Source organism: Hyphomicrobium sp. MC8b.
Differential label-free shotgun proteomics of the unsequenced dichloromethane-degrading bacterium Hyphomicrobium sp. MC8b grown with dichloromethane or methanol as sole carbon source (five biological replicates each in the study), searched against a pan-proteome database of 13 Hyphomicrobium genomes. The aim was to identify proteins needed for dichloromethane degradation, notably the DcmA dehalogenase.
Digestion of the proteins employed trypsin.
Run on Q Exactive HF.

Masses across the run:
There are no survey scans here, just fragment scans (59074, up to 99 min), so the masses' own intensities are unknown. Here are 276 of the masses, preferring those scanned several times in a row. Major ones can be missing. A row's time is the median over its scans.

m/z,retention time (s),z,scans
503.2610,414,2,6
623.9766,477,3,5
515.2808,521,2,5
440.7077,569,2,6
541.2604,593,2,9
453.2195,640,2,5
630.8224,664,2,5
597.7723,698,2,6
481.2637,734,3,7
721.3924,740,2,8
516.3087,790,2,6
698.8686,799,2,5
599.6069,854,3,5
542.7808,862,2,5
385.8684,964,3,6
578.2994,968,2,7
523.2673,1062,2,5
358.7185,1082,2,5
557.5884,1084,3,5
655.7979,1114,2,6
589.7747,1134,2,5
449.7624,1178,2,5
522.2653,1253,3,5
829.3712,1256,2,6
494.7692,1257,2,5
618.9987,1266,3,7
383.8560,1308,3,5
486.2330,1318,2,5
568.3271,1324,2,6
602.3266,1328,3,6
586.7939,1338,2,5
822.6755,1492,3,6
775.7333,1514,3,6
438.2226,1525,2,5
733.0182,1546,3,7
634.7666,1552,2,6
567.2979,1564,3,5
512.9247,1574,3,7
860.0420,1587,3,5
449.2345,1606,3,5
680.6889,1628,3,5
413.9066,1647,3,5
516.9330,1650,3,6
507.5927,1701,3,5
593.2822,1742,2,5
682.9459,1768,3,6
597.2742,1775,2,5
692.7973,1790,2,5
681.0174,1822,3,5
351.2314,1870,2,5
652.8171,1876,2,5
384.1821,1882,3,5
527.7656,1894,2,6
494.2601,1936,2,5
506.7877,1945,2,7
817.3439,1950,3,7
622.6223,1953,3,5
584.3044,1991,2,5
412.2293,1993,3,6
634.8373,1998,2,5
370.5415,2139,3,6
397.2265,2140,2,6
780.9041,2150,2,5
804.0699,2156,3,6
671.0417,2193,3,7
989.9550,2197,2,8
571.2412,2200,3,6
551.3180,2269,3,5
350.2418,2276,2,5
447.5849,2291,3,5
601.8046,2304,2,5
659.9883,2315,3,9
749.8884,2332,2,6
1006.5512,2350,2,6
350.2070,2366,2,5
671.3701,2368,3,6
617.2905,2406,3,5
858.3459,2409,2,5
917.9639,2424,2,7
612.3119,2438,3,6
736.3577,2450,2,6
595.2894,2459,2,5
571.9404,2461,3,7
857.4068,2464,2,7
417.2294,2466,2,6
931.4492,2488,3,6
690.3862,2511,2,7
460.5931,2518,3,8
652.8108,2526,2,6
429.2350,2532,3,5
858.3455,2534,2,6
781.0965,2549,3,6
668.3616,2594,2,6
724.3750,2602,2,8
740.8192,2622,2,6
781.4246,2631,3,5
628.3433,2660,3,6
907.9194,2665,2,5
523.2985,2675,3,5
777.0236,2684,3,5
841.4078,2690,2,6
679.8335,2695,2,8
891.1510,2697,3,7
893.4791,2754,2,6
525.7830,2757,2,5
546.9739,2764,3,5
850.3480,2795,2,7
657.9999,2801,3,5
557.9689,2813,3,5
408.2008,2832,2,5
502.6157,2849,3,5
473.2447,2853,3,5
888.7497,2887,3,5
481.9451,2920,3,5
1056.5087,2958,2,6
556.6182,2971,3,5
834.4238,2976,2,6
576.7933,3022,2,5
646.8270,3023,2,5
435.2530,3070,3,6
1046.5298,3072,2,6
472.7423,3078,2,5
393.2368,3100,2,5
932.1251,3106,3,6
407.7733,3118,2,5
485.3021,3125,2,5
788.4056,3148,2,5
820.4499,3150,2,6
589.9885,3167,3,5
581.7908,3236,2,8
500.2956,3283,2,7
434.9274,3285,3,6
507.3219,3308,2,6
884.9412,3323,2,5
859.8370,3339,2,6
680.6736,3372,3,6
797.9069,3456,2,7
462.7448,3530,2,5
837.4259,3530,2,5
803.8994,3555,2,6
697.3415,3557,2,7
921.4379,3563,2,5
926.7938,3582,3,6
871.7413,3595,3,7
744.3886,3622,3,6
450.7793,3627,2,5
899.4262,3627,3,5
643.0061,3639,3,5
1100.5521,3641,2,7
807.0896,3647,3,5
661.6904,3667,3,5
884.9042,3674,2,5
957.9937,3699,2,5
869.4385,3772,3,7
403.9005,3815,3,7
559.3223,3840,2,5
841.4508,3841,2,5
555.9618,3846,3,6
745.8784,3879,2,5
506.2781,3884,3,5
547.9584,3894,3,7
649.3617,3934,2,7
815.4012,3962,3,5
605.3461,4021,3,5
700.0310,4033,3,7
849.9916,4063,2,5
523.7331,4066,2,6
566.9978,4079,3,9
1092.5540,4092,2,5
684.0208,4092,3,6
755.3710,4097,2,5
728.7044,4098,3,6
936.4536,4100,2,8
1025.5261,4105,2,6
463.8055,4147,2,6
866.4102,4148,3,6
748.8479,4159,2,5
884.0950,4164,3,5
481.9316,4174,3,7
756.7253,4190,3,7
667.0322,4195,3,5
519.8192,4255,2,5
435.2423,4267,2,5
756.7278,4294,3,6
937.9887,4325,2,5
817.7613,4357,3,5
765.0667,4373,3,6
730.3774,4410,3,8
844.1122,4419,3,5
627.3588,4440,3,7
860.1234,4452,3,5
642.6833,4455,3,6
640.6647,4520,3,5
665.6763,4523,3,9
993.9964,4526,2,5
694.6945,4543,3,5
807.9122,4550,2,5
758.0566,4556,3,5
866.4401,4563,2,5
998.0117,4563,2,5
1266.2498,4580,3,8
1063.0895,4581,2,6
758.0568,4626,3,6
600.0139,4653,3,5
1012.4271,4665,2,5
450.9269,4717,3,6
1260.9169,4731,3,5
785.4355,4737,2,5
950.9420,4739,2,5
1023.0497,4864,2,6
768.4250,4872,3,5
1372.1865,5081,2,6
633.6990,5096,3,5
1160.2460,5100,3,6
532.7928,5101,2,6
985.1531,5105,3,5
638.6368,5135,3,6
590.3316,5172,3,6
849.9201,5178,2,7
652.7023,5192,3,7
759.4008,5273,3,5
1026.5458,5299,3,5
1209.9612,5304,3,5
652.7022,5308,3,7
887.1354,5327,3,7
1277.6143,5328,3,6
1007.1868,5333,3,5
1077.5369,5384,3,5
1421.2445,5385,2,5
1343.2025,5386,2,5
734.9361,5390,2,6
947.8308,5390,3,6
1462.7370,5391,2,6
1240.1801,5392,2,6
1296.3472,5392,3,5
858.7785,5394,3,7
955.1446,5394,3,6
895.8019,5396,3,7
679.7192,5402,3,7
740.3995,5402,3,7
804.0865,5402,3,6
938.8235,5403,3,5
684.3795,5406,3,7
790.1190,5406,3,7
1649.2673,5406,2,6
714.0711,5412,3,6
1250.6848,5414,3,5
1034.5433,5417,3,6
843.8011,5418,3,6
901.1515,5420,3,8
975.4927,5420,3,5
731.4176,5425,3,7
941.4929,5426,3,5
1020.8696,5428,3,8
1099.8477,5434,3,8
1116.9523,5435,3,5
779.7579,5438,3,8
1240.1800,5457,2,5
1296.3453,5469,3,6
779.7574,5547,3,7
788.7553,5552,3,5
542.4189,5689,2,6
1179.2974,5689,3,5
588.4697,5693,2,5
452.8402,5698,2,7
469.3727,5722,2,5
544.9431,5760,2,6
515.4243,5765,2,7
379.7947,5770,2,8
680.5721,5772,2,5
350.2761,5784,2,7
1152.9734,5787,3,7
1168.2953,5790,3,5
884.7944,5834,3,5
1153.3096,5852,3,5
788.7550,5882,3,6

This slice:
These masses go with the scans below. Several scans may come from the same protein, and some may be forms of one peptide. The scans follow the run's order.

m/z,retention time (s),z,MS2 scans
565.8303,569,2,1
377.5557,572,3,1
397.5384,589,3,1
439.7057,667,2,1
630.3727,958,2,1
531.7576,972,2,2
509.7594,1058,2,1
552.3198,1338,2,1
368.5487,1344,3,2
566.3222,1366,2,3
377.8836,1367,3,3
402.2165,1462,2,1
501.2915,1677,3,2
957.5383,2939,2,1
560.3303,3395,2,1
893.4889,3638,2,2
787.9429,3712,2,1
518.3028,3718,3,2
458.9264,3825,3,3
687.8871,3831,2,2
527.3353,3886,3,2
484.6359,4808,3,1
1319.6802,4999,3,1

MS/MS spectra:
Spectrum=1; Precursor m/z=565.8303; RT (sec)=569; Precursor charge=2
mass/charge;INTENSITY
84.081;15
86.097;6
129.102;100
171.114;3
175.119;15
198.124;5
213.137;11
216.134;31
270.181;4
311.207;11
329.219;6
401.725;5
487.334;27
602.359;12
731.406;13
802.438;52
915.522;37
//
Candidate sequences:
1) SKIAEDKIAR | almost certain, 99%
From: ATP synthase subunit b (atpF, A0A1I7NQB5, Hyphomicrobium facile)
Assigned peaks: 84.08 = imm K-NH3 | 86.10 = imm L/I | 175.12 = y1 | 198.12 = b2-H2O | 216.13 = b2 | 311.21 = b3-H2O | 329.22 = b3 | 401.73 = y7 2+ | 487.33 = y4 | 602.36 = y5 | 731.41 = y6 | 802.44 = y7 | 915.52 = y8

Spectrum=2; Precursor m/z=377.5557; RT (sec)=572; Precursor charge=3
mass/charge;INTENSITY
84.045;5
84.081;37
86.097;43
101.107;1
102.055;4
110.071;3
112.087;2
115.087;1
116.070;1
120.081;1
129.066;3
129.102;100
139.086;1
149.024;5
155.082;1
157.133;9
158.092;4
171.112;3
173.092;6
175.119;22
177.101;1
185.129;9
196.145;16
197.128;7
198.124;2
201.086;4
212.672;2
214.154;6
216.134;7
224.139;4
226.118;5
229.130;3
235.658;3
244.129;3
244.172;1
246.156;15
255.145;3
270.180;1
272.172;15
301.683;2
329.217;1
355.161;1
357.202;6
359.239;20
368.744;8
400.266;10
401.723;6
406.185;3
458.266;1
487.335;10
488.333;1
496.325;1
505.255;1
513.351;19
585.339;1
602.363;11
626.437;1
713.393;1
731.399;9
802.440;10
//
Same neutral mass as scan 1, at another charge and at about the same time. Shared peaks include scan 1's b2, b3, y1, y4, y5, y6, y7 and y7 2+.
Candidate sequences:
1) SKIAEDKIAR | almost certain, 98%
From: ATP synthase subunit b (atpF, A0A1I7NQB5, Hyphomicrobium facile)
Assigned peaks: 84.05 = imm E-H2O | 84.08 = imm K-NH3 | 86.10 = imm L/I | 101.11 = imm K | 102.06 = imm E | 112.09 = imm R-NH3 | 158.09 = y1-NH3 | 175.12 = y1 | 198.12 = b2-H2O | 216.13 = b2 | 229.13 = y2-NH3 | 235.66 = y4-NH3 2+ | 244.17 = y4 2+ | 246.16 = y2 | 301.68 = y5 2+ | 329.22 = b3 | 357.20 = y6-H2O 2+ | 359.24 = y3 | 401.72 = y7 2+ | 458.27 = y8 2+ | 487.34 = y4 | 585.34 = y5-NH3 | 602.36 = y5 | 713.39 = y6-H2O | 731.40 = y6 | 802.44 = y7

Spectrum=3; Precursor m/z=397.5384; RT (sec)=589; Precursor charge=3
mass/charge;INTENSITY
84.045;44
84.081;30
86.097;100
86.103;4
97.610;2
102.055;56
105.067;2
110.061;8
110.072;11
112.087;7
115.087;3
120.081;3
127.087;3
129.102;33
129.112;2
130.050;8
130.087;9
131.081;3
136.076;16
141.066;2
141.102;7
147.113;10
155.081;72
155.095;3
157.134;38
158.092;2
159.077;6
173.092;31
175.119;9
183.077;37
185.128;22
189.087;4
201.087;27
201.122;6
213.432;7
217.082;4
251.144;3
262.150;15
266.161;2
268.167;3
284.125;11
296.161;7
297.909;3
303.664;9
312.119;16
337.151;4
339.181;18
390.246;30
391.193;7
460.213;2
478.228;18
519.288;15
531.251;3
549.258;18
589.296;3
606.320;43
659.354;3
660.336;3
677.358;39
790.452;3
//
Candidate sequences:
1) EAEALATDSRK | almost certain, 99%
From: ATP synthase subunit b (atpF, A0A1I7NQB5, Hyphomicrobium facile)
Assigned peaks: 84.05 = imm E-H2O | 84.08 = imm K-NH3 | 86.10 = imm L/I | 102.06 = a1 | 112.09 = imm R-NH3 | 129.10 = y1-H2O | 129.11 = imm R | 130.09 = y1-NH3 | 147.11 = y1 | 157.13 = int. AL-CO | 173.09 = a2 | 183.08 = b2-H2O | 185.13 = int. AL | 189.09 = int. TD-CO | 201.09 = b2 | 217.08 = int. TD | 303.66 = y5 2+ | 312.12 = b3-H2O | 339.18 = y6 2+ | 390.25 = y3 | 460.21 = int. TDSR | 589.30 = y5-NH3 | 606.32 = y5 | 660.34 = y6-NH3 | 677.36 = y6

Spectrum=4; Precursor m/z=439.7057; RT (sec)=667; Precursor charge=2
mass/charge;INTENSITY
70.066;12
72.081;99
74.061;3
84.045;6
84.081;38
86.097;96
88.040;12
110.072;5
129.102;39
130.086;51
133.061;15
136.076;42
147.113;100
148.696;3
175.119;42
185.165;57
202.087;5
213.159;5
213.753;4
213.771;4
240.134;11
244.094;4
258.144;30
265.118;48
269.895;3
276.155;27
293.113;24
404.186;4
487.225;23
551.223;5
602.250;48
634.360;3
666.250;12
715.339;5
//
Candidate sequences:
1) VLDM(ox)NDR | highly likely, 95%
From: Formate--tetrahydrofolate ligase (fhs, A0A1I7NRS2, Hyphomicrobium facile)
Assigned peaks: 72.08 = imm V | 86.10 = imm L/I | 88.04 = imm D | 175.12 = y1 | 185.17 = a2 | 213.16 = b2 | 404.19 = y3 | 487.23 = y4-CH4SO | 551.22 = y4 | 602.25 = y5-CH4SO | 666.25 = y5 | 715.34 = y6-CH4SO

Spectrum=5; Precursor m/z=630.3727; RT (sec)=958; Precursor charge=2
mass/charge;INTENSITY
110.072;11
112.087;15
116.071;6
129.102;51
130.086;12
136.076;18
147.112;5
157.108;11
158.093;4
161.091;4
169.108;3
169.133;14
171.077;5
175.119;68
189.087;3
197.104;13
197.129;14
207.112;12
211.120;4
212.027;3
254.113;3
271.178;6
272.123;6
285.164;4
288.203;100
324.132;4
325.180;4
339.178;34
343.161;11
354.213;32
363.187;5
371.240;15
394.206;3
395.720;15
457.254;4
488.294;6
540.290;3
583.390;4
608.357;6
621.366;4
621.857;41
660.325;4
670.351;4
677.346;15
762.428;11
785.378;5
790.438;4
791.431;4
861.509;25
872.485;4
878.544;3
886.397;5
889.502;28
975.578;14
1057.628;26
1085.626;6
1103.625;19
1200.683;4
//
Candidate sequences:
1) RGAPTGHVVPIR | highly likely, 90%
From: a variant or close relative of Formate--tetrahydrofolate ligase (fhs, A0A1I7NRS2, Hyphomicrobium facile)
Assigned peaks: 110.07 = imm H | 112.09 = imm R-NH3 | 157.11 = y1-H2O | 158.09 = y1-NH3 | 169.13 = int. VP-CO | 175.12 = y1 | 197.10 = b2-NH3 | 197.13 = int. VP | 271.18 = y2-NH3 | 285.16 = b3 | 288.20 = y2 | 339.18 = b7 2+ | 488.29 = y9 2+ | 540.29 = b6 | 583.39 = y5 | 621.37 = parent-H2O 2+ | 621.86 = parent-NH3 2+ | 660.33 = b7-NH3 | 677.35 = b7 | 861.51 = y8-NH3 | 975.58 = y9 | 1057.63 = a11 | 1085.63 = b11 | 1103.63 = y11

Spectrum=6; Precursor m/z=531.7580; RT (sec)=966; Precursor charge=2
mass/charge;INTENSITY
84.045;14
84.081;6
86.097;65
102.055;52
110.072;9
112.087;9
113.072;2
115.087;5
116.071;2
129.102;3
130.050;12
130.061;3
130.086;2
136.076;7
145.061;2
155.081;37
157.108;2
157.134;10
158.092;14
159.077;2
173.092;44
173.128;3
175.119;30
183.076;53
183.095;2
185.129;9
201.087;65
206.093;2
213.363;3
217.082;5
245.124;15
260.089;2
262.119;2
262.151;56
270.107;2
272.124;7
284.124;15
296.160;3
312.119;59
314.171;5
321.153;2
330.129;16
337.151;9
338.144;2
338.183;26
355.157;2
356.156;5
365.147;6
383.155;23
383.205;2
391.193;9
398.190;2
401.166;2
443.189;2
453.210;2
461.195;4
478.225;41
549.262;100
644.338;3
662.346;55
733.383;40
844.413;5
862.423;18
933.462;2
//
Compared with scan 3, this peptide measures about 128.09 Da lighter. Shared peaks include that scan's b2. Moved by the same mass: scan 3's y3 to 262.15 (y2 here), y5 to 478.23 (y4 here), y6 to 549.26 (y5 here).
Candidate sequences:
1) EAEALATDSR | almost certain, 99%
From: ATP synthase subunit b (atpF, A0A1I7NQB5, Hyphomicrobium facile)
Assigned peaks: 84.05 = imm E-H2O | 86.10 = imm L/I | 102.06 = a1 | 112.09 = imm R-NH3 | 157.11 = y1-H2O | 157.13 = int. AL-CO | 158.09 = y1-NH3 | 173.09 = a2 | 175.12 = y1 | 183.08 = b2-H2O | 185.13 = int. AL | 201.09 = b2 | 217.08 = int. TD | 245.12 = y2-NH3 | 262.15 = y2 | 272.12 = int. AEA | 296.16 = int. EAL-H2O | 312.12 = b3-H2O | 314.17 = int. EAL | 330.13 = b3 | 383.16 = b4-H2O | 401.17 = b4 | 461.20 = y4-NH3 | 478.23 = y4 | 549.26 = y5 | 644.34 = y6-H2O | 662.35 = y6 | 733.38 = y7 | 844.41 = y8-H2O | 862.42 = y8 | 933.46 = y9

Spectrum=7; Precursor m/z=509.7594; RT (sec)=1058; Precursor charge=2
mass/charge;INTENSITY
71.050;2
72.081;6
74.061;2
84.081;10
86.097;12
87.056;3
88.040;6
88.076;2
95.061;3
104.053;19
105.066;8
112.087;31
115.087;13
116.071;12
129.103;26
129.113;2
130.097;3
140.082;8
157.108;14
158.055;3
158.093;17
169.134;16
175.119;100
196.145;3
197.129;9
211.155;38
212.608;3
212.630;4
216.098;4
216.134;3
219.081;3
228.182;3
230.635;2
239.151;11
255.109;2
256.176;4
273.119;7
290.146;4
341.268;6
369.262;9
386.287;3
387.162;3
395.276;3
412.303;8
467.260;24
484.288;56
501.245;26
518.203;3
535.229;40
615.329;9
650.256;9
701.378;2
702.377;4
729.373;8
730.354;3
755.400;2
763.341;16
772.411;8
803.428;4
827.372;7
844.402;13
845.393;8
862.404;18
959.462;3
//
Candidate sequences:
1) RVLDMNDR | almost certain, 99%
From: Formate--tetrahydrofolate ligase (fhs, A0A1I7NRS2, Hyphomicrobium facile)
Assigned peaks: 72.08 = imm V | 86.10 = imm L/I | 87.06 = imm N | 88.04 = imm D | 104.05 = imm M | 112.09 = imm R-NH3 | 129.11 = a1 | 157.11 = y1-H2O | 158.09 = y1-NH3 | 175.12 = y1 | 228.18 = a2 | 239.15 = b2-NH3 | 256.18 = b2 | 273.12 = y2-NH3 | 290.15 = y2 | 341.27 = a3 | 369.26 = b3 | 387.16 = y3-NH3 | 467.26 = b4-NH3 | 484.29 = b4 | 501.25 = parent-NH3 2+ | 518.20 = y4-NH3 | 535.23 = y4 | 615.33 = b5 | 650.26 = y5 | 701.38 = a6 | 729.37 = b6 | 763.34 = y6 | 827.37 = b7-NH3 | 844.40 = b7 | 862.40 = y7

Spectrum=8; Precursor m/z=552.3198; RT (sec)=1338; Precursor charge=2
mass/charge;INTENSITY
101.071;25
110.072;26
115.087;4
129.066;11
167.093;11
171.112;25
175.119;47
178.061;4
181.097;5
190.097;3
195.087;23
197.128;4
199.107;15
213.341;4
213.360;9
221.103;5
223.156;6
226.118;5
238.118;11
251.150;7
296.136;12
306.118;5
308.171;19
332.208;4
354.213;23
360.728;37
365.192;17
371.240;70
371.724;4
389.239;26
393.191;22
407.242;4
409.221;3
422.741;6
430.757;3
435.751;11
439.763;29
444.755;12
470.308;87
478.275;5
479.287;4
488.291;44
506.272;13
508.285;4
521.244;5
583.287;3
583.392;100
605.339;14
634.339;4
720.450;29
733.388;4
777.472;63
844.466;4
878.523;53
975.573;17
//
Relative to scan 5, the neutral mass is about 156.11 Da lighter. Recurring here: that scan's y1, y5, y9 and y9 2+. Shifted by that mass: scan 5's b7 to 521.24 (b6 here).
Candidate sequences:
1) GAPTGHVVPIR | almost certain, 99%
From: a variant or close relative of Formate--tetrahydrofolate ligase (fhs, A0A1I7NRS2, Hyphomicrobium facile)
Assigned peaks: 101.07 = a2 | 110.07 = imm H | 129.07 = b2 | 167.09 = int. GH-CO | 171.11 = int. PT-CO | 175.12 = y1 | 181.10 = int. PT-H2O | 195.09 = int. GH | 197.13 = int. VP | 199.11 = int. PT | 226.12 = b3 | 296.14 = int. TGH | 360.73 = y6 2+ | 389.24 = y7 2+ | 393.19 = int. PTGH | 430.76 = y8-H2O 2+ | 439.76 = y8 2+ | 479.29 = y9-H2O 2+ | 488.29 = y9 2+ | 521.24 = b6 | 583.39 = y5 | 720.45 = y6 | 777.47 = y7 | 878.52 = y8 | 975.57 = y9

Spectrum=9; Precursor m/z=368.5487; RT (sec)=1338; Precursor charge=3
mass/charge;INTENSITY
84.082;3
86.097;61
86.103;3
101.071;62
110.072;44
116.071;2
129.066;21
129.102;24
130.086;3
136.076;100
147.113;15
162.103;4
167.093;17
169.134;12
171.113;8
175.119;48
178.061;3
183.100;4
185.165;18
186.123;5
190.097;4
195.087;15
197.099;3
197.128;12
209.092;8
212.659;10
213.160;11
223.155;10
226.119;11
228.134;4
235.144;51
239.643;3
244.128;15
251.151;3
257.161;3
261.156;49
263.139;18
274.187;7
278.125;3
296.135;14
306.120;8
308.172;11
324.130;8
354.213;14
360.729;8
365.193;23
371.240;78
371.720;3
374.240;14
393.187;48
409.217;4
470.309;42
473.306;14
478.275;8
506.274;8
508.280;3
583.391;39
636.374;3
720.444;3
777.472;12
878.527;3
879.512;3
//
The same neutral mass as scan 8, at another charge and at about the same time. Shared peaks include scan 8's b2, b3, y1, y5, y6 2+, y7 and y8.
Candidate sequences:
1) GAPTGHVVPIR | almost certain, 99%
From: a variant or close relative of Formate--tetrahydrofolate ligase (fhs, A0A1I7NRS2, Hyphomicrobium facile)
Assigned peaks: 86.10 = imm L/I | 101.07 = a2 | 110.07 = imm H | 129.07 = b2 | 175.12 = y1 | 226.12 = b3 | 278.13 = int. TGH-H2O | 296.14 = int. TGH | 360.73 = y6 2+ | 393.19 = int. PTGH | 583.39 = y5 | 777.47 = y7 | 878.53 = y8

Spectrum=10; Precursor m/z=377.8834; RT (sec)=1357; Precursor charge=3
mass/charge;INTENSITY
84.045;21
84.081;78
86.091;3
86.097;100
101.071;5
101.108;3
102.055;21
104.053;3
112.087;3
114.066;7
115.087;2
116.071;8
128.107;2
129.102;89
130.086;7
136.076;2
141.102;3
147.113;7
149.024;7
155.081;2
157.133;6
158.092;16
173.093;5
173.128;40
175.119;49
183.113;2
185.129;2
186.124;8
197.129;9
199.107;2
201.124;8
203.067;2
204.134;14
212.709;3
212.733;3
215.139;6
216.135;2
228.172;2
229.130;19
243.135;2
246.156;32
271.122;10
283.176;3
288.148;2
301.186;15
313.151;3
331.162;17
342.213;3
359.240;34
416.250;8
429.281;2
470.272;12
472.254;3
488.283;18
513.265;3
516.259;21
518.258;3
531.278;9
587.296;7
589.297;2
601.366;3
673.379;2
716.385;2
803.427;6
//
Candidate sequences:
1) SVKTDIEIAR | almost certain, 99%
From: a variant or close relative of Formate--tetrahydrofolate ligase (fhs, A0A1I7NRS2, Hyphomicrobium facile)
Assigned peaks: 84.05 = imm E-H2O | 84.08 = imm K-NH3 | 86.10 = imm L/I | 101.11 = imm K | 102.06 = imm E | 112.09 = imm R-NH3 | 157.13 = int. IA-CO | 158.09 = y1-NH3 | 175.12 = y1 | 185.13 = int. IA | 215.14 = int. IE-CO | 228.17 = int. VK | 229.13 = y2-NH3 | 243.14 = int. IE | 246.16 = y2 | 301.19 = y5 2+ | 342.21 = y3-NH3 | 359.24 = y3 | 416.25 = b4 | 470.27 = y4-H2O | 488.28 = y4 | 513.27 = b5-H2O | 531.28 = b5 | 601.37 = y5

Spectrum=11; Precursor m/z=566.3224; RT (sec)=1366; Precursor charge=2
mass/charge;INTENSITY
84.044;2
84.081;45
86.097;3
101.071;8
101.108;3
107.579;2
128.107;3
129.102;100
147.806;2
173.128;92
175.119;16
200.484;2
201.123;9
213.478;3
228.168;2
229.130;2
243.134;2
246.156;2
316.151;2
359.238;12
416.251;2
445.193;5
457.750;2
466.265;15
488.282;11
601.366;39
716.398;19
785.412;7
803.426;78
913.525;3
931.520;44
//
The same neutral mass as scan 10, at another charge and at about the same time. Recurring here: scan 10's b4, y1, y2, y3, y4 and y5.
Candidate sequences:
1) SVKTDIEIAR | almost certain, 99%
From: a variant or close relative of Formate--tetrahydrofolate ligase (fhs, A0A1I7NRS2, Hyphomicrobium facile)
Assigned peaks: 84.04 = imm E-H2O | 84.08 = imm K-NH3 | 86.10 = imm L/I | 101.11 = imm K | 175.12 = y1 | 229.13 = y2-NH3 | 246.16 = y2 | 359.24 = y3 | 416.25 = b4 | 488.28 = y4 | 601.37 = y5 | 716.40 = y6

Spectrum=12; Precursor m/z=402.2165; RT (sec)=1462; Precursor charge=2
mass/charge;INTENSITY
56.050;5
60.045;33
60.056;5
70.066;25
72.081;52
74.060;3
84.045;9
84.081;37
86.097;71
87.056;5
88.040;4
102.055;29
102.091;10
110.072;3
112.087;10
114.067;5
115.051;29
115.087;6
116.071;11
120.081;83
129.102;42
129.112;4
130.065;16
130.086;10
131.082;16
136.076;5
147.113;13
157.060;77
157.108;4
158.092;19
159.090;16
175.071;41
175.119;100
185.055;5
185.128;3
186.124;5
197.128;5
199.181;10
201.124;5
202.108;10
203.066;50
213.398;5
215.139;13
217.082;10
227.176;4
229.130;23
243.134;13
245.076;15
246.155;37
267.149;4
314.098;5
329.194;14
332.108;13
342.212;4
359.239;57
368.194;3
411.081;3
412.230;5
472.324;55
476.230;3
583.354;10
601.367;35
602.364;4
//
Candidate sequences:
1) SDEIIAR | more likely than not, 70%
2) SDIEIAR | less likely, 5%
3) something else | less likely, 25%
The order of two neighbouring residues is in doubt.
Assigned peaks, assuming the first: 60.05 = a1 | 84.05 = imm E-H2O | 86.10 = imm L/I | 88.04 = imm D | 102.06 = imm E | 112.09 = imm R-NH3 | 129.11 = imm R | 157.11 = y1-H2O | 158.09 = y1-NH3 | 175.07 = a2 | 175.12 = y1 | 185.06 = b2-H2O | 185.13 = int. IA | 199.18 = int. II-CO | 203.07 = b2 | 215.14 = int. EI-CO | 217.08 = int. DE-CO | 227.18 = int. II | 229.13 = y2-NH3 | 243.13 = int. EI | 245.08 = int. DE | 246.16 = y2 | 314.10 = b3-H2O | 332.11 = b3 | 342.21 = y3-NH3 | 359.24 = y3 | 472.32 = y4 | 583.35 = y5-H2O | 601.37 = y5

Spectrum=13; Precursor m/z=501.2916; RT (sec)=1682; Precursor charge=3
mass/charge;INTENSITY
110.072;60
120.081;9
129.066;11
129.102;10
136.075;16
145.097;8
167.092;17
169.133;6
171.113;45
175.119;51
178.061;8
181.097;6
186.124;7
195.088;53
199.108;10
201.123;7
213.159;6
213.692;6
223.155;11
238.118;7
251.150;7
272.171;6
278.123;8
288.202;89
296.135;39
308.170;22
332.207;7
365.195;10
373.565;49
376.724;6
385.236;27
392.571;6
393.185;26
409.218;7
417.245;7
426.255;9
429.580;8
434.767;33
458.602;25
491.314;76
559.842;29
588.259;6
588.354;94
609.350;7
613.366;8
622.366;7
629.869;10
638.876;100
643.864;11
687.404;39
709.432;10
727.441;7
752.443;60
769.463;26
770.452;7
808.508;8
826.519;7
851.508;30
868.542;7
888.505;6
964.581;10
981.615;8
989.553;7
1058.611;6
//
Compared with scan 8, the neutral mass is about 398.23 Da heavier. Shared peaks include that scan's b2 and y1. Moved by the same mass, divided by the ion's charge: that scan's y5 to 981.62 (y8 here), y6 2+ to 559.84 (y9 2+ here), y7 2+ to 588.35 (y10 2+ here), y8 2+ to 638.88 (y11 2+ here), y9 2+ to 687.40 (y12 2+ here).
Candidate sequences:
1) GAPTGHVVPIRELR | almost certain, 99%
From: a variant or close relative of Formate--tetrahydrofolate ligase (fhs, A0A1I7NRS2, Hyphomicrobium facile)
Assigned peaks: 110.07 = imm H | 129.07 = b2 | 167.09 = int. GH-CO | 171.11 = int. PT-CO | 175.12 = y1 | 181.10 = int. PT-H2O | 195.09 = int. GH | 199.11 = int. PT | 278.12 = int. TGH-H2O | 288.20 = y2 | 296.14 = int. TGH | 393.19 = int. PTGH | 417.25 = y3 | 426.26 = y11 3+ | 458.60 = y12 3+ | 491.31 = y8 2+ | 559.84 = y9 2+ | 588.35 = y10 2+ | 629.87 = y11-H2O 2+ | 638.88 = y11 2+ | 687.40 = y12 2+ | 981.62 = y8

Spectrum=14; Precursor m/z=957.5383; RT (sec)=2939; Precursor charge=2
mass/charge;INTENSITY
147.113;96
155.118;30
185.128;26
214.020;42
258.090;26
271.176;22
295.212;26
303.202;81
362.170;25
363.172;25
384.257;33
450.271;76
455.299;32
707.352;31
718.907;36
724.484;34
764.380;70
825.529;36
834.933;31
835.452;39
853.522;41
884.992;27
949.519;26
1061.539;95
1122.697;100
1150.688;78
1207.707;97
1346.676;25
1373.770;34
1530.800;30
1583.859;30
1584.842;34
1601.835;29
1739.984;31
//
Candidate sequences:
1) KAIAALREPSLGPC(cam)FGVK | almost certain, 99%
From: Formate--tetrahydrofolate ligase (fhs, A0A1I7NRS2, Hyphomicrobium facile)
Assigned peaks: 147.11 = y1 | 185.13 = int. AI | 258.09 = int. PC(cam) | 295.21 = b3-H2O | 303.20 = y3 | 384.26 = b4 | 450.27 = y4 | 455.30 = b5 | 707.35 = y6 | 724.48 = b7 | 764.38 = y7 | 825.53 = a8 | 834.93 = b16 2+ | 853.52 = b8 | 1061.54 = y10 | 1122.70 = a11 | 1150.69 = b11 | 1207.71 = b12 | 1346.68 = y12 | 1530.80 = y14 | 1583.86 = y15-H2O | 1584.84 = y15-NH3 | 1601.84 = y15

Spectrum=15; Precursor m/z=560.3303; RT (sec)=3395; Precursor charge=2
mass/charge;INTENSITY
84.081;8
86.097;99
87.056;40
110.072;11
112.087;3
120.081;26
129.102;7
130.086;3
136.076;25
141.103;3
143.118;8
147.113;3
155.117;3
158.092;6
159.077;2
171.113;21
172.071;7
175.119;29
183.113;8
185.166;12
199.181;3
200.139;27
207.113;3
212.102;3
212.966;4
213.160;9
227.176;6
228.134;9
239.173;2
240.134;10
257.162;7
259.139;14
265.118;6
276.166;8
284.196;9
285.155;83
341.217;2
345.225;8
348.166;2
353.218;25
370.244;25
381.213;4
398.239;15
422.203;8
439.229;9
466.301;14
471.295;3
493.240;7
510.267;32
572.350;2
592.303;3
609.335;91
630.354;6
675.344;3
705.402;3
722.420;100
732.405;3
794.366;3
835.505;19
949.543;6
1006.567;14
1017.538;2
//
Candidate sequences:
1) LGNIIVAYTR | almost certain, 99%
From: Formate--tetrahydrofolate ligase (fhs, A0A1I7NRS2, Hyphomicrobium facile)
Assigned peaks: 86.10 = imm L/I | 87.06 = imm N | 112.09 = imm R-NH3 | 136.08 = imm Y | 143.12 = a2 | 158.09 = y1-NH3 | 171.11 = b2 | 172.07 = int. GN | 175.12 = y1 | 185.17 = int. IV-CO | 199.18 = int. II-CO | 200.14 = int. NI-CO | 213.16 = int. IV | 227.18 = int. II | 228.13 = int. NI | 257.16 = a3 | 259.14 = y2-NH3 | 265.12 = int. YT | 276.17 = y2 | 284.20 = int. IVA | 285.16 = b3 | 341.22 = int. NII | 370.24 = a4 | 381.21 = b4-NH3 | 398.24 = b4 | 422.20 = y3-NH3 | 439.23 = y3 | 493.24 = y4-NH3 | 510.27 = y4 | 592.30 = y5-NH3 | 609.34 = y5 | 722.42 = y6 | 835.51 = y7 | 949.54 = y8 | 1006.57 = y9

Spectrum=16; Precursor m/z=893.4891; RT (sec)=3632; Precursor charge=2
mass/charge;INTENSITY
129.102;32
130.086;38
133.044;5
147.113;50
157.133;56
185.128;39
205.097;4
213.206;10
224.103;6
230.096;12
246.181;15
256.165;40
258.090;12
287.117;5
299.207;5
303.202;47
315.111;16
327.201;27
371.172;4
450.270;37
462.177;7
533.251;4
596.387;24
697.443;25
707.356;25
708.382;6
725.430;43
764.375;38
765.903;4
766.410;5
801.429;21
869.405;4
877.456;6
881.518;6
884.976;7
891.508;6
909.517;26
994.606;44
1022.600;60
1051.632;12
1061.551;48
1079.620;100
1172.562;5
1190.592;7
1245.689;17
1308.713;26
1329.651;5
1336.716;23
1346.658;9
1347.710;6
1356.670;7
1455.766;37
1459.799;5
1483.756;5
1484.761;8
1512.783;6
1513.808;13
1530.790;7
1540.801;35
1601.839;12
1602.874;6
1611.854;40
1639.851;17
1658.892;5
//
Relative to scan 14, the neutral mass is about 128.10 Da lighter. Shared peaks include scan 14's y1, y3, y4, y6, y7, y10, y14 and y15. Shifted by that mass: scan 14's b4 to 256.17 (b3 here), b5 to 327.20 (b4 here), b7 to 596.39 (b6 here), b8 to 725.43 (b7 here), b11 to 1022.60 (b10 here).
Candidate sequences:
1) AIAALREPSLGPC(cam)FGVK | almost certain, 99%
From: Formate--tetrahydrofolate ligase (fhs, A0A1I7NRS2, Hyphomicrobium facile)
Assigned peaks: 129.10 = y1-H2O | 130.09 = y1-NH3 | 133.04 = imm C(cam) | 147.11 = y1 | 157.13 = a2 | 185.13 = b2 | 205.10 = int. FG | 230.10 = int. PC(cam)-CO | 246.18 = y2 | 256.17 = b3 | 258.09 = int. PC(cam) | 299.21 = a4 | 303.20 = y3 | 315.11 = int. GPC(cam) | 327.20 = b4 | 450.27 = y4 | 462.18 = int. GPC(cam)F | 596.39 = b6 | 707.36 = y6 | 725.43 = b7 | 764.38 = y7 | 765.90 = y14 2+ | 766.41 = y14 2+ 13C | 801.43 = y15 2+ | 877.46 = y8 | 881.52 = a9 | 884.98 = parent-NH3 2+ | 891.51 = b9-H2O | 909.52 = b9 | 994.61 = a10 | 1022.60 = b10 | 1051.63 = a11 | 1061.55 = y10 | 1079.62 = b11 | 1172.56 = y11-H2O | 1190.59 = y11 | 1308.71 = a13 | 1329.65 = y12-NH3 | 1336.72 = b13 | 1459.80 = y13 | 1483.76 = b14 | 1484.76 = b14 13C | 1512.78 = y14-H2O | 1513.81 = y14-NH3 | 1530.79 = y14 | 1540.80 = b15 | 1601.84 = y15 | 1639.85 = b16

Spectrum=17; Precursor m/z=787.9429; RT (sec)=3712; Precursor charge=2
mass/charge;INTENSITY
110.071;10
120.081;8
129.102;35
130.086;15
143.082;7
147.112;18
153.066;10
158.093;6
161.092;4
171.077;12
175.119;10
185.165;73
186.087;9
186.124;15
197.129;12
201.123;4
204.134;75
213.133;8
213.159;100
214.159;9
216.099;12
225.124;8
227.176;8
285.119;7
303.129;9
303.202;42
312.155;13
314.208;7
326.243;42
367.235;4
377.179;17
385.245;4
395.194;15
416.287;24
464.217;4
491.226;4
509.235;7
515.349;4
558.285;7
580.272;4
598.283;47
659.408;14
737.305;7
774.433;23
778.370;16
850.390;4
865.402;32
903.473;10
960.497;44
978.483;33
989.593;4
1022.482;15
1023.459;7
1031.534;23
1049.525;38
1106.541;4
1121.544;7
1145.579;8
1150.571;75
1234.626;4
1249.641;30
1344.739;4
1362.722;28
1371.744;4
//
Candidate sequences:
1) VILVTAISPTPAGEGK with a sodium ion in place of a proton (+21.982 Da); the site is not settled | highly likely, 90%
From: a variant or close relative of Formate--tetrahydrofolate ligase (fhs, A0A1I7NRS2, Hyphomicrobium facile)
Assigned peaks: 129.10 = y1-H2O | 130.09 = y1-NH3 | 147.11 = y1 | 185.17 = a2 | 186.12 = y2-H2O | 201.12 = int. VT | 204.13 = y2 | 213.16 = b2 | 227.18 = int. IL | 314.21 = int. LVT | 326.24 = b3 | 385.25 = int. LVTA | 580.27 = y6 | 778.37 = y8 | 865.40 = y9 | 978.48 = y10 | 1049.53 = y11 | 1150.57 = y12 | 1249.64 = y13 | 1362.72 = y14 | 1371.74 = b14

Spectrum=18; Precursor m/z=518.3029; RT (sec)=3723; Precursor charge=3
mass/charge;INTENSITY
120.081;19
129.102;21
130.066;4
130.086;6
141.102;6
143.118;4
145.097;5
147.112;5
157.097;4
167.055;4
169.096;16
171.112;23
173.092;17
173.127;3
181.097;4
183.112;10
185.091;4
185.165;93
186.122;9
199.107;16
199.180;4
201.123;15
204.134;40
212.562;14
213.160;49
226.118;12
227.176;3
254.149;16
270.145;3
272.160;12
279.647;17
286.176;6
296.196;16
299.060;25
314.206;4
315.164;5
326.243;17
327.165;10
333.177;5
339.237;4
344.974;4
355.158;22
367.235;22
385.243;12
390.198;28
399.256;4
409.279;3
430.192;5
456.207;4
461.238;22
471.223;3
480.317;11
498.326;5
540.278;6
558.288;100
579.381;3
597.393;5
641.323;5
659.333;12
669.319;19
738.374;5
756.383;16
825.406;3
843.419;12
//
Compared with scan 17, this peptide measures about 21.98 Da lighter. Recurring here: scan 17's b2, b3, y1 and y2. Shifted by that mass: scan 17's y6 to 558.29, y8 to 756.38, y9 to 843.42.
Candidate sequences:
1) VILVTAISPTPAGEGK | almost certain, 99%
From: a variant or close relative of Formate--tetrahydrofolate ligase (fhs, A0A1I7NRS2, Hyphomicrobium facile)
Assigned peaks: 129.10 = y1-H2O | 130.09 = y1-NH3 | 141.10 = int. PA-CO | 145.10 = int. TA-CO | 147.11 = y1 | 157.10 = int. SP-CO | 169.10 = int. PA | 171.11 = int. PT-CO | 173.09 = int. TA | 173.13 = int. VT-CO | 181.10 = int. PT-H2O | 183.11 = int. VT-H2O | 185.09 = int. SP | 185.17 = a2 | 186.12 = y2-H2O | 199.11 = int. PT | 199.18 = int. IL-CO | 201.12 = int. VT | 204.13 = y2 | 213.16 = b2 | 226.12 = int. PAG | 227.18 = int. IL | 254.15 = int. VTA-H2O | 270.15 = int. TPA | 272.16 = int. VTA | 279.65 = y6 2+ | 286.18 = int. TAI | 296.20 = int. LVT-H2O | 314.21 = int. LVT | 315.16 = y3-H2O | 326.24 = b3 | 327.17 = int. TPAG | 333.18 = y3 | 355.16 = int. PAGE | 385.24 = int. LVTA | 390.20 = y4 | 461.24 = y5 | 540.28 = y6-H2O | 558.29 = y6 | 579.38 = b6-H2O | 597.39 = b6 | 641.32 = y7-H2O | 659.33 = y7 | 738.37 = y8-H2O | 756.38 = y8 | 825.41 = y9-H2O | 843.42 = y9

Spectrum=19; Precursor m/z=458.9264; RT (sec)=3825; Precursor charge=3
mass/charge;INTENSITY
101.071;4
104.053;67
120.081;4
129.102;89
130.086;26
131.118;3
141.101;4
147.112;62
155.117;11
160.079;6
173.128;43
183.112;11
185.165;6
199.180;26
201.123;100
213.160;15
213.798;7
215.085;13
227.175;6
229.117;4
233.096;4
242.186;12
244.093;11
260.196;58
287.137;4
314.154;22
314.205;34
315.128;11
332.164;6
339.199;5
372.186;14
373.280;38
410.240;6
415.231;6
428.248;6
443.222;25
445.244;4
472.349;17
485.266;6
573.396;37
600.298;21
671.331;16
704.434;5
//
Candidate sequences:
1) DLKADGAMTVLLK | almost certain, 99%
From: Formate--tetrahydrofolate ligase (fhs, A0A1I7NRS2, Hyphomicrobium facile)
Assigned peaks: 104.05 = imm M | 129.10 = y1-H2O | 130.09 = y1-NH3 | 147.11 = y1 | 185.17 = int. VL-CO | 199.18 = int. LL-CO | 201.12 = a2 | 213.16 = int. VL | 215.09 = int. MT-H2O | 227.18 = int. LL | 229.12 = b2 | 233.10 = int. MT | 242.19 = y2-H2O | 244.09 = int. ADG | 260.20 = y2 | 314.15 = int. MTV-H2O | 314.21 = int. TVL | 315.13 = int. ADGA | 332.16 = int. MTV | 339.20 = b3-H2O | 372.19 = int. KADG | 373.28 = y3 | 410.24 = b4-H2O | 428.25 = b4 | 445.24 = int. MTVL | 472.35 = y4 | 573.40 = y5 | 600.30 = b6 | 671.33 = b7 | 704.43 = y6

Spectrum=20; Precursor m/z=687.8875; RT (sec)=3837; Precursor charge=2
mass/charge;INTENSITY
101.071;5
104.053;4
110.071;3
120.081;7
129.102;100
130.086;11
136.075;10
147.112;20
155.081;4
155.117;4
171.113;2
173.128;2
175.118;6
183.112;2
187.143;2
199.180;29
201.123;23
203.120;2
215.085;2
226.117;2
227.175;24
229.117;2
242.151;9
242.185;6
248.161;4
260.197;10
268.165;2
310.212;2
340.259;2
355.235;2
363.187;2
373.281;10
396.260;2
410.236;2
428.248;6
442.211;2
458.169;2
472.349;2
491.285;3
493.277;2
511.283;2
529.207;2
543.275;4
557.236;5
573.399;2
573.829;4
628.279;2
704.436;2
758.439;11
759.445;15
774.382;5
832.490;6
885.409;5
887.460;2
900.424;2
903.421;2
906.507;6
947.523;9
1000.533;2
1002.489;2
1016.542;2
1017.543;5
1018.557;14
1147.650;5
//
The same neutral mass as scan 19, in a different charge state and at about the same time. Shared peaks include scan 19's b2, b4, y1, y2, y3, y4, y5 and y6.
Candidate sequences:
1) DLKADGAMTVLLK | almost certain, 99%
From: Formate--tetrahydrofolate ligase (fhs, A0A1I7NRS2, Hyphomicrobium facile)
Assigned peaks: 104.05 = imm M | 129.10 = y1-H2O | 130.09 = y1-NH3 | 147.11 = y1 | 201.12 = a2 | 229.12 = b2 | 242.19 = y2-H2O | 260.20 = y2 | 373.28 = y3 | 410.24 = b4-H2O | 428.25 = b4 | 472.35 = y4 | 543.28 = b5 | 573.40 = y5 | 573.83 = y11 2+ | 704.44 = y6 | 758.44 = y7-NH3 | 832.49 = y8 | 885.41 = b9-H2O | 903.42 = b9 | 947.52 = y9 | 1002.49 = b10 | 1018.56 = y10

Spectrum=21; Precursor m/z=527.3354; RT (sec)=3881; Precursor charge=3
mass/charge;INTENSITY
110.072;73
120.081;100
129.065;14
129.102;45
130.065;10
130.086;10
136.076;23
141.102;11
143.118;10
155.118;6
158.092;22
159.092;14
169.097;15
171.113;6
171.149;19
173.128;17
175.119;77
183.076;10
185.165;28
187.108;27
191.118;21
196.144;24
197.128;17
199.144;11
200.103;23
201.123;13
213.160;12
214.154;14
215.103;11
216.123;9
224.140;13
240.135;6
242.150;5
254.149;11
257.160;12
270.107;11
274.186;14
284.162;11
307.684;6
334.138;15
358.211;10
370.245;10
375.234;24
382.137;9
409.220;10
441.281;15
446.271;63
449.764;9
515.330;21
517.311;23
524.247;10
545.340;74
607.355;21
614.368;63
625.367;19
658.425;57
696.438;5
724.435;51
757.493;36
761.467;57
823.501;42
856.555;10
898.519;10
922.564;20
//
Candidate sequences:
1) KAGIAPSVVVIVATVR | almost certain, 99%
From: Formate--tetrahydrofolate ligase (fhs, A0A1I7NRS2, Hyphomicrobium facile)
Assigned peaks: 120.08 = b3-H2O 2+ | 129.07 = int. AG | 141.10 = int. AP-CO | 143.12 = int. GI-CO | 158.09 = y1-NH3 | 169.10 = int. AP | 171.11 = int. GI | 171.15 = int. VV-CO | 173.13 = int. TV-CO | 175.12 = y1 | 185.17 = int. VI-CO | 187.11 = int. SV | 199.14 = int. VV | 201.12 = int. TV | 213.16 = int. VI | 240.14 = b3-NH3 | 242.15 = int. AGI | 257.16 = b3 | 274.19 = y2 | 284.16 = int. PSV | 358.21 = y3-NH3 | 370.25 = b4 | 375.23 = y3 | 441.28 = b5 | 446.27 = y4 | 545.34 = y5 | 607.36 = b7-H2O | 625.37 = b7 | 658.43 = y6 | 696.44 = a8 | 724.44 = b8 | 757.49 = y7 | 823.50 = b9 | 856.56 = y8 | 922.56 = b10

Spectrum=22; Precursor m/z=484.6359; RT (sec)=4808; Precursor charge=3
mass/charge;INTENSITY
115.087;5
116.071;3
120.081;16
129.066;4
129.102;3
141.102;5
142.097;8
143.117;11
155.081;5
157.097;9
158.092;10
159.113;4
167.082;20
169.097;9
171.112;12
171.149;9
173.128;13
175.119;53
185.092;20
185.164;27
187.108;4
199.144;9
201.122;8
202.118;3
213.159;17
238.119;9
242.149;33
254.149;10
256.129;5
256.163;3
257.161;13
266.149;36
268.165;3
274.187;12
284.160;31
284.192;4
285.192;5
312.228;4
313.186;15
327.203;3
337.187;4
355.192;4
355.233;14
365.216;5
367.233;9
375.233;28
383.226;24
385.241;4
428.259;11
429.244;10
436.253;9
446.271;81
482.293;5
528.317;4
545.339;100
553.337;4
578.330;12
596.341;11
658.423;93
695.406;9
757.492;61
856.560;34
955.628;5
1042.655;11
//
Relative to scan 21, this peptide measures about 128.10 Da lighter. The peaks in common include that scan's y1, y2, y3, y4, y5, y6, y7 and y8. Moved by the same mass: scan 21's b3 to 129.07 (b2 here), b4 to 242.15 (b3 here), b5 to 313.19 (b4 here), b8 to 596.34 (b7 here), b9 to 695.41 (b8 here).
Candidate sequences:
1) AGIAPSVVVIVATVR | almost certain, 99%
From: Formate--tetrahydrofolate ligase (fhs, A0A1I7NRS2, Hyphomicrobium facile)
Assigned peaks: 129.07 = b2 | 141.10 = int. AP-CO | 143.12 = int. GI-CO | 157.10 = int. PS-CO | 158.09 = y1-NH3 | 159.11 = int. SV-CO | 167.08 = int. PS-H2O | 169.10 = int. AP | 171.11 = int. GI | 171.15 = int. VV-CO | 173.13 = int. TV-CO | 175.12 = y1 | 185.09 = int. PS | 185.16 = int. VI-CO | 187.11 = int. SV | 199.14 = int. VV | 201.12 = int. TV | 213.16 = int. VI | 238.12 = int. APS-H2O | 242.15 = b3 | 256.13 = int. APS | 257.16 = y2-NH3 | 266.15 = int. PSV-H2O | 274.19 = y2 | 284.16 = int. PSV | 285.19 = a4 | 312.23 = int. VVI | 313.19 = b4 | 375.23 = y3 | 383.23 = int. PSVV | 385.24 = int. SVVV | 428.26 = y4-H2O | 429.24 = y4-NH3 | 446.27 = y4 | 482.29 = int. PSVVV | 528.32 = y5-NH3 | 545.34 = y5 | 578.33 = b7-H2O | 596.34 = b7 | 658.42 = y6 | 695.41 = b8 | 757.49 = y7 | 856.56 = y8 | 955.63 = y9 | 1042.66 = y10

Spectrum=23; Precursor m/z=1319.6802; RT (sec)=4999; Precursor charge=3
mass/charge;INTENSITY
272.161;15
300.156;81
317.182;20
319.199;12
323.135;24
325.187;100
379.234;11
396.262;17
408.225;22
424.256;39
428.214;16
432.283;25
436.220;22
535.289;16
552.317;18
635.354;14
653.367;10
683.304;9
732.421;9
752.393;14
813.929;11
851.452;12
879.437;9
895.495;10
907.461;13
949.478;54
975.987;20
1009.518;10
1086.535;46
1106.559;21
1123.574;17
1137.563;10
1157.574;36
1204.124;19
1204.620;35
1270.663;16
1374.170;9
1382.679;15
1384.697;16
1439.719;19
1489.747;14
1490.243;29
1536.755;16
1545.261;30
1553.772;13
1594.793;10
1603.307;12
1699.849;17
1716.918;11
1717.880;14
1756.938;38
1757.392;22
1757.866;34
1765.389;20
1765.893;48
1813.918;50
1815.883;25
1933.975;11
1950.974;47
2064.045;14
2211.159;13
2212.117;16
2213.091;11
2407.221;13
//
Candidate sequences:
1) DALQPNLVQTLENNPVFIHGGPFANIAHGC(cam)NSVLATK | almost certain, 99%
From: Formate--tetrahydrofolate ligase (fhs, A0A1I7NRS2, Hyphomicrobium facile)
Assigned peaks: 272.16 = a3 | 300.16 = b3 | 319.20 = y3 | 325.19 = int. PNL | 424.26 = int. PNLV | 428.21 = b4 | 432.28 = y4 | 552.32 = int. PNLVQ | 732.42 = y7 | 752.39 = b7 | 851.45 = b8 | 907.46 = y18 2+ | 949.48 = y9 | 975.99 = y19 2+ | 1086.54 = y10 | 1157.57 = y11 | 1204.12 = y23 2+ | 1204.62 = y23 2+ 13C | 1270.66 = y12 | 1374.17 = y26-NH3 2+ | 1382.68 = y26 2+ | 1384.70 = y13 | 1489.75 = y28 2+ | 1490.24 = y28 2+ 13C | 1545.26 = y29-NH3 2+ | 1553.77 = y29 2+ | 1594.79 = y30-NH3 2+ | 1603.31 = y30 2+ | 1699.85 = y16 | 1765.39 = y33 2+ | 1765.89 = y33 2+ 13C | 1813.92 = y18 | 1950.97 = y19 | 2064.05 = y20 | 2407.22 = y23

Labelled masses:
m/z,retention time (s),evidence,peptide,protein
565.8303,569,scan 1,SKIAEDKIAR,atpF
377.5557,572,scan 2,SKIAEDKIAR,atpF
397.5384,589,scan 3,EAEALATDSRK,atpF
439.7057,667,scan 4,VLDM(ox)NDR,fhs
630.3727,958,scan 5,RGAPTGHVVPIR,a variant or close relative of fhs
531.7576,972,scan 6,EAEALATDSR,atpF
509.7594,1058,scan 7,RVLDMNDR,fhs
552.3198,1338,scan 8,GAPTGHVVPIR,a variant or close relative of fhs
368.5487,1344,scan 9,GAPTGHVVPIR,a variant or close relative of fhs
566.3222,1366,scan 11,SVKTDIEIAR,a variant or close relative of fhs
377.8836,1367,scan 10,SVKTDIEIAR,a variant or close relative of fhs
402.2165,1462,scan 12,SDEIIAR (uncertain),-
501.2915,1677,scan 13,GAPTGHVVPIRELR,a variant or close relative of fhs
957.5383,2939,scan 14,KAIAALREPSLGPC(cam)FGVK,fhs
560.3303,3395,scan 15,LGNIIVAYTR,fhs
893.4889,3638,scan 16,AIAALREPSLGPC(cam)FGVK,fhs
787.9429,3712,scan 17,VILVTAISPTPAGEGK with a sodium ion in place of a proton (+21.982 Da); the site is not settled,a variant or close relative of fhs
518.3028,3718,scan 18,VILVTAISPTPAGEGK,a variant or close relative of fhs
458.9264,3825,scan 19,DLKADGAMTVLLK,fhs
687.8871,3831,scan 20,DLKADGAMTVLLK,fhs
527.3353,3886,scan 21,KAGIAPSVVVIVATVR,fhs
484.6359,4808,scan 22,AGIAPSVVVIVATVR,fhs
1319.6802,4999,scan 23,DALQPNLVQTLENNPVFIHGGPFANIAHGC(cam)NSVLATK,fhs

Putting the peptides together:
- Scans 1, 2, 3 and 6: 3 peptides of ATP synthase subunit b (atpF, A0A1I7NQB5, Hyphomicrobium facile). These scans cover residues 84-94 and 104-113 of its 163 residues.
- Scans 4, 5, 7, 8, 9, 10, 11, 13, 14, 15, 16, 17, 18, 19, 20, 21, 22 and 23: 14 peptides of Formate--tetrahydrofolate ligase (fhs, A0A1I7NRS2, Hyphomicrobium facile) or of its close relatives.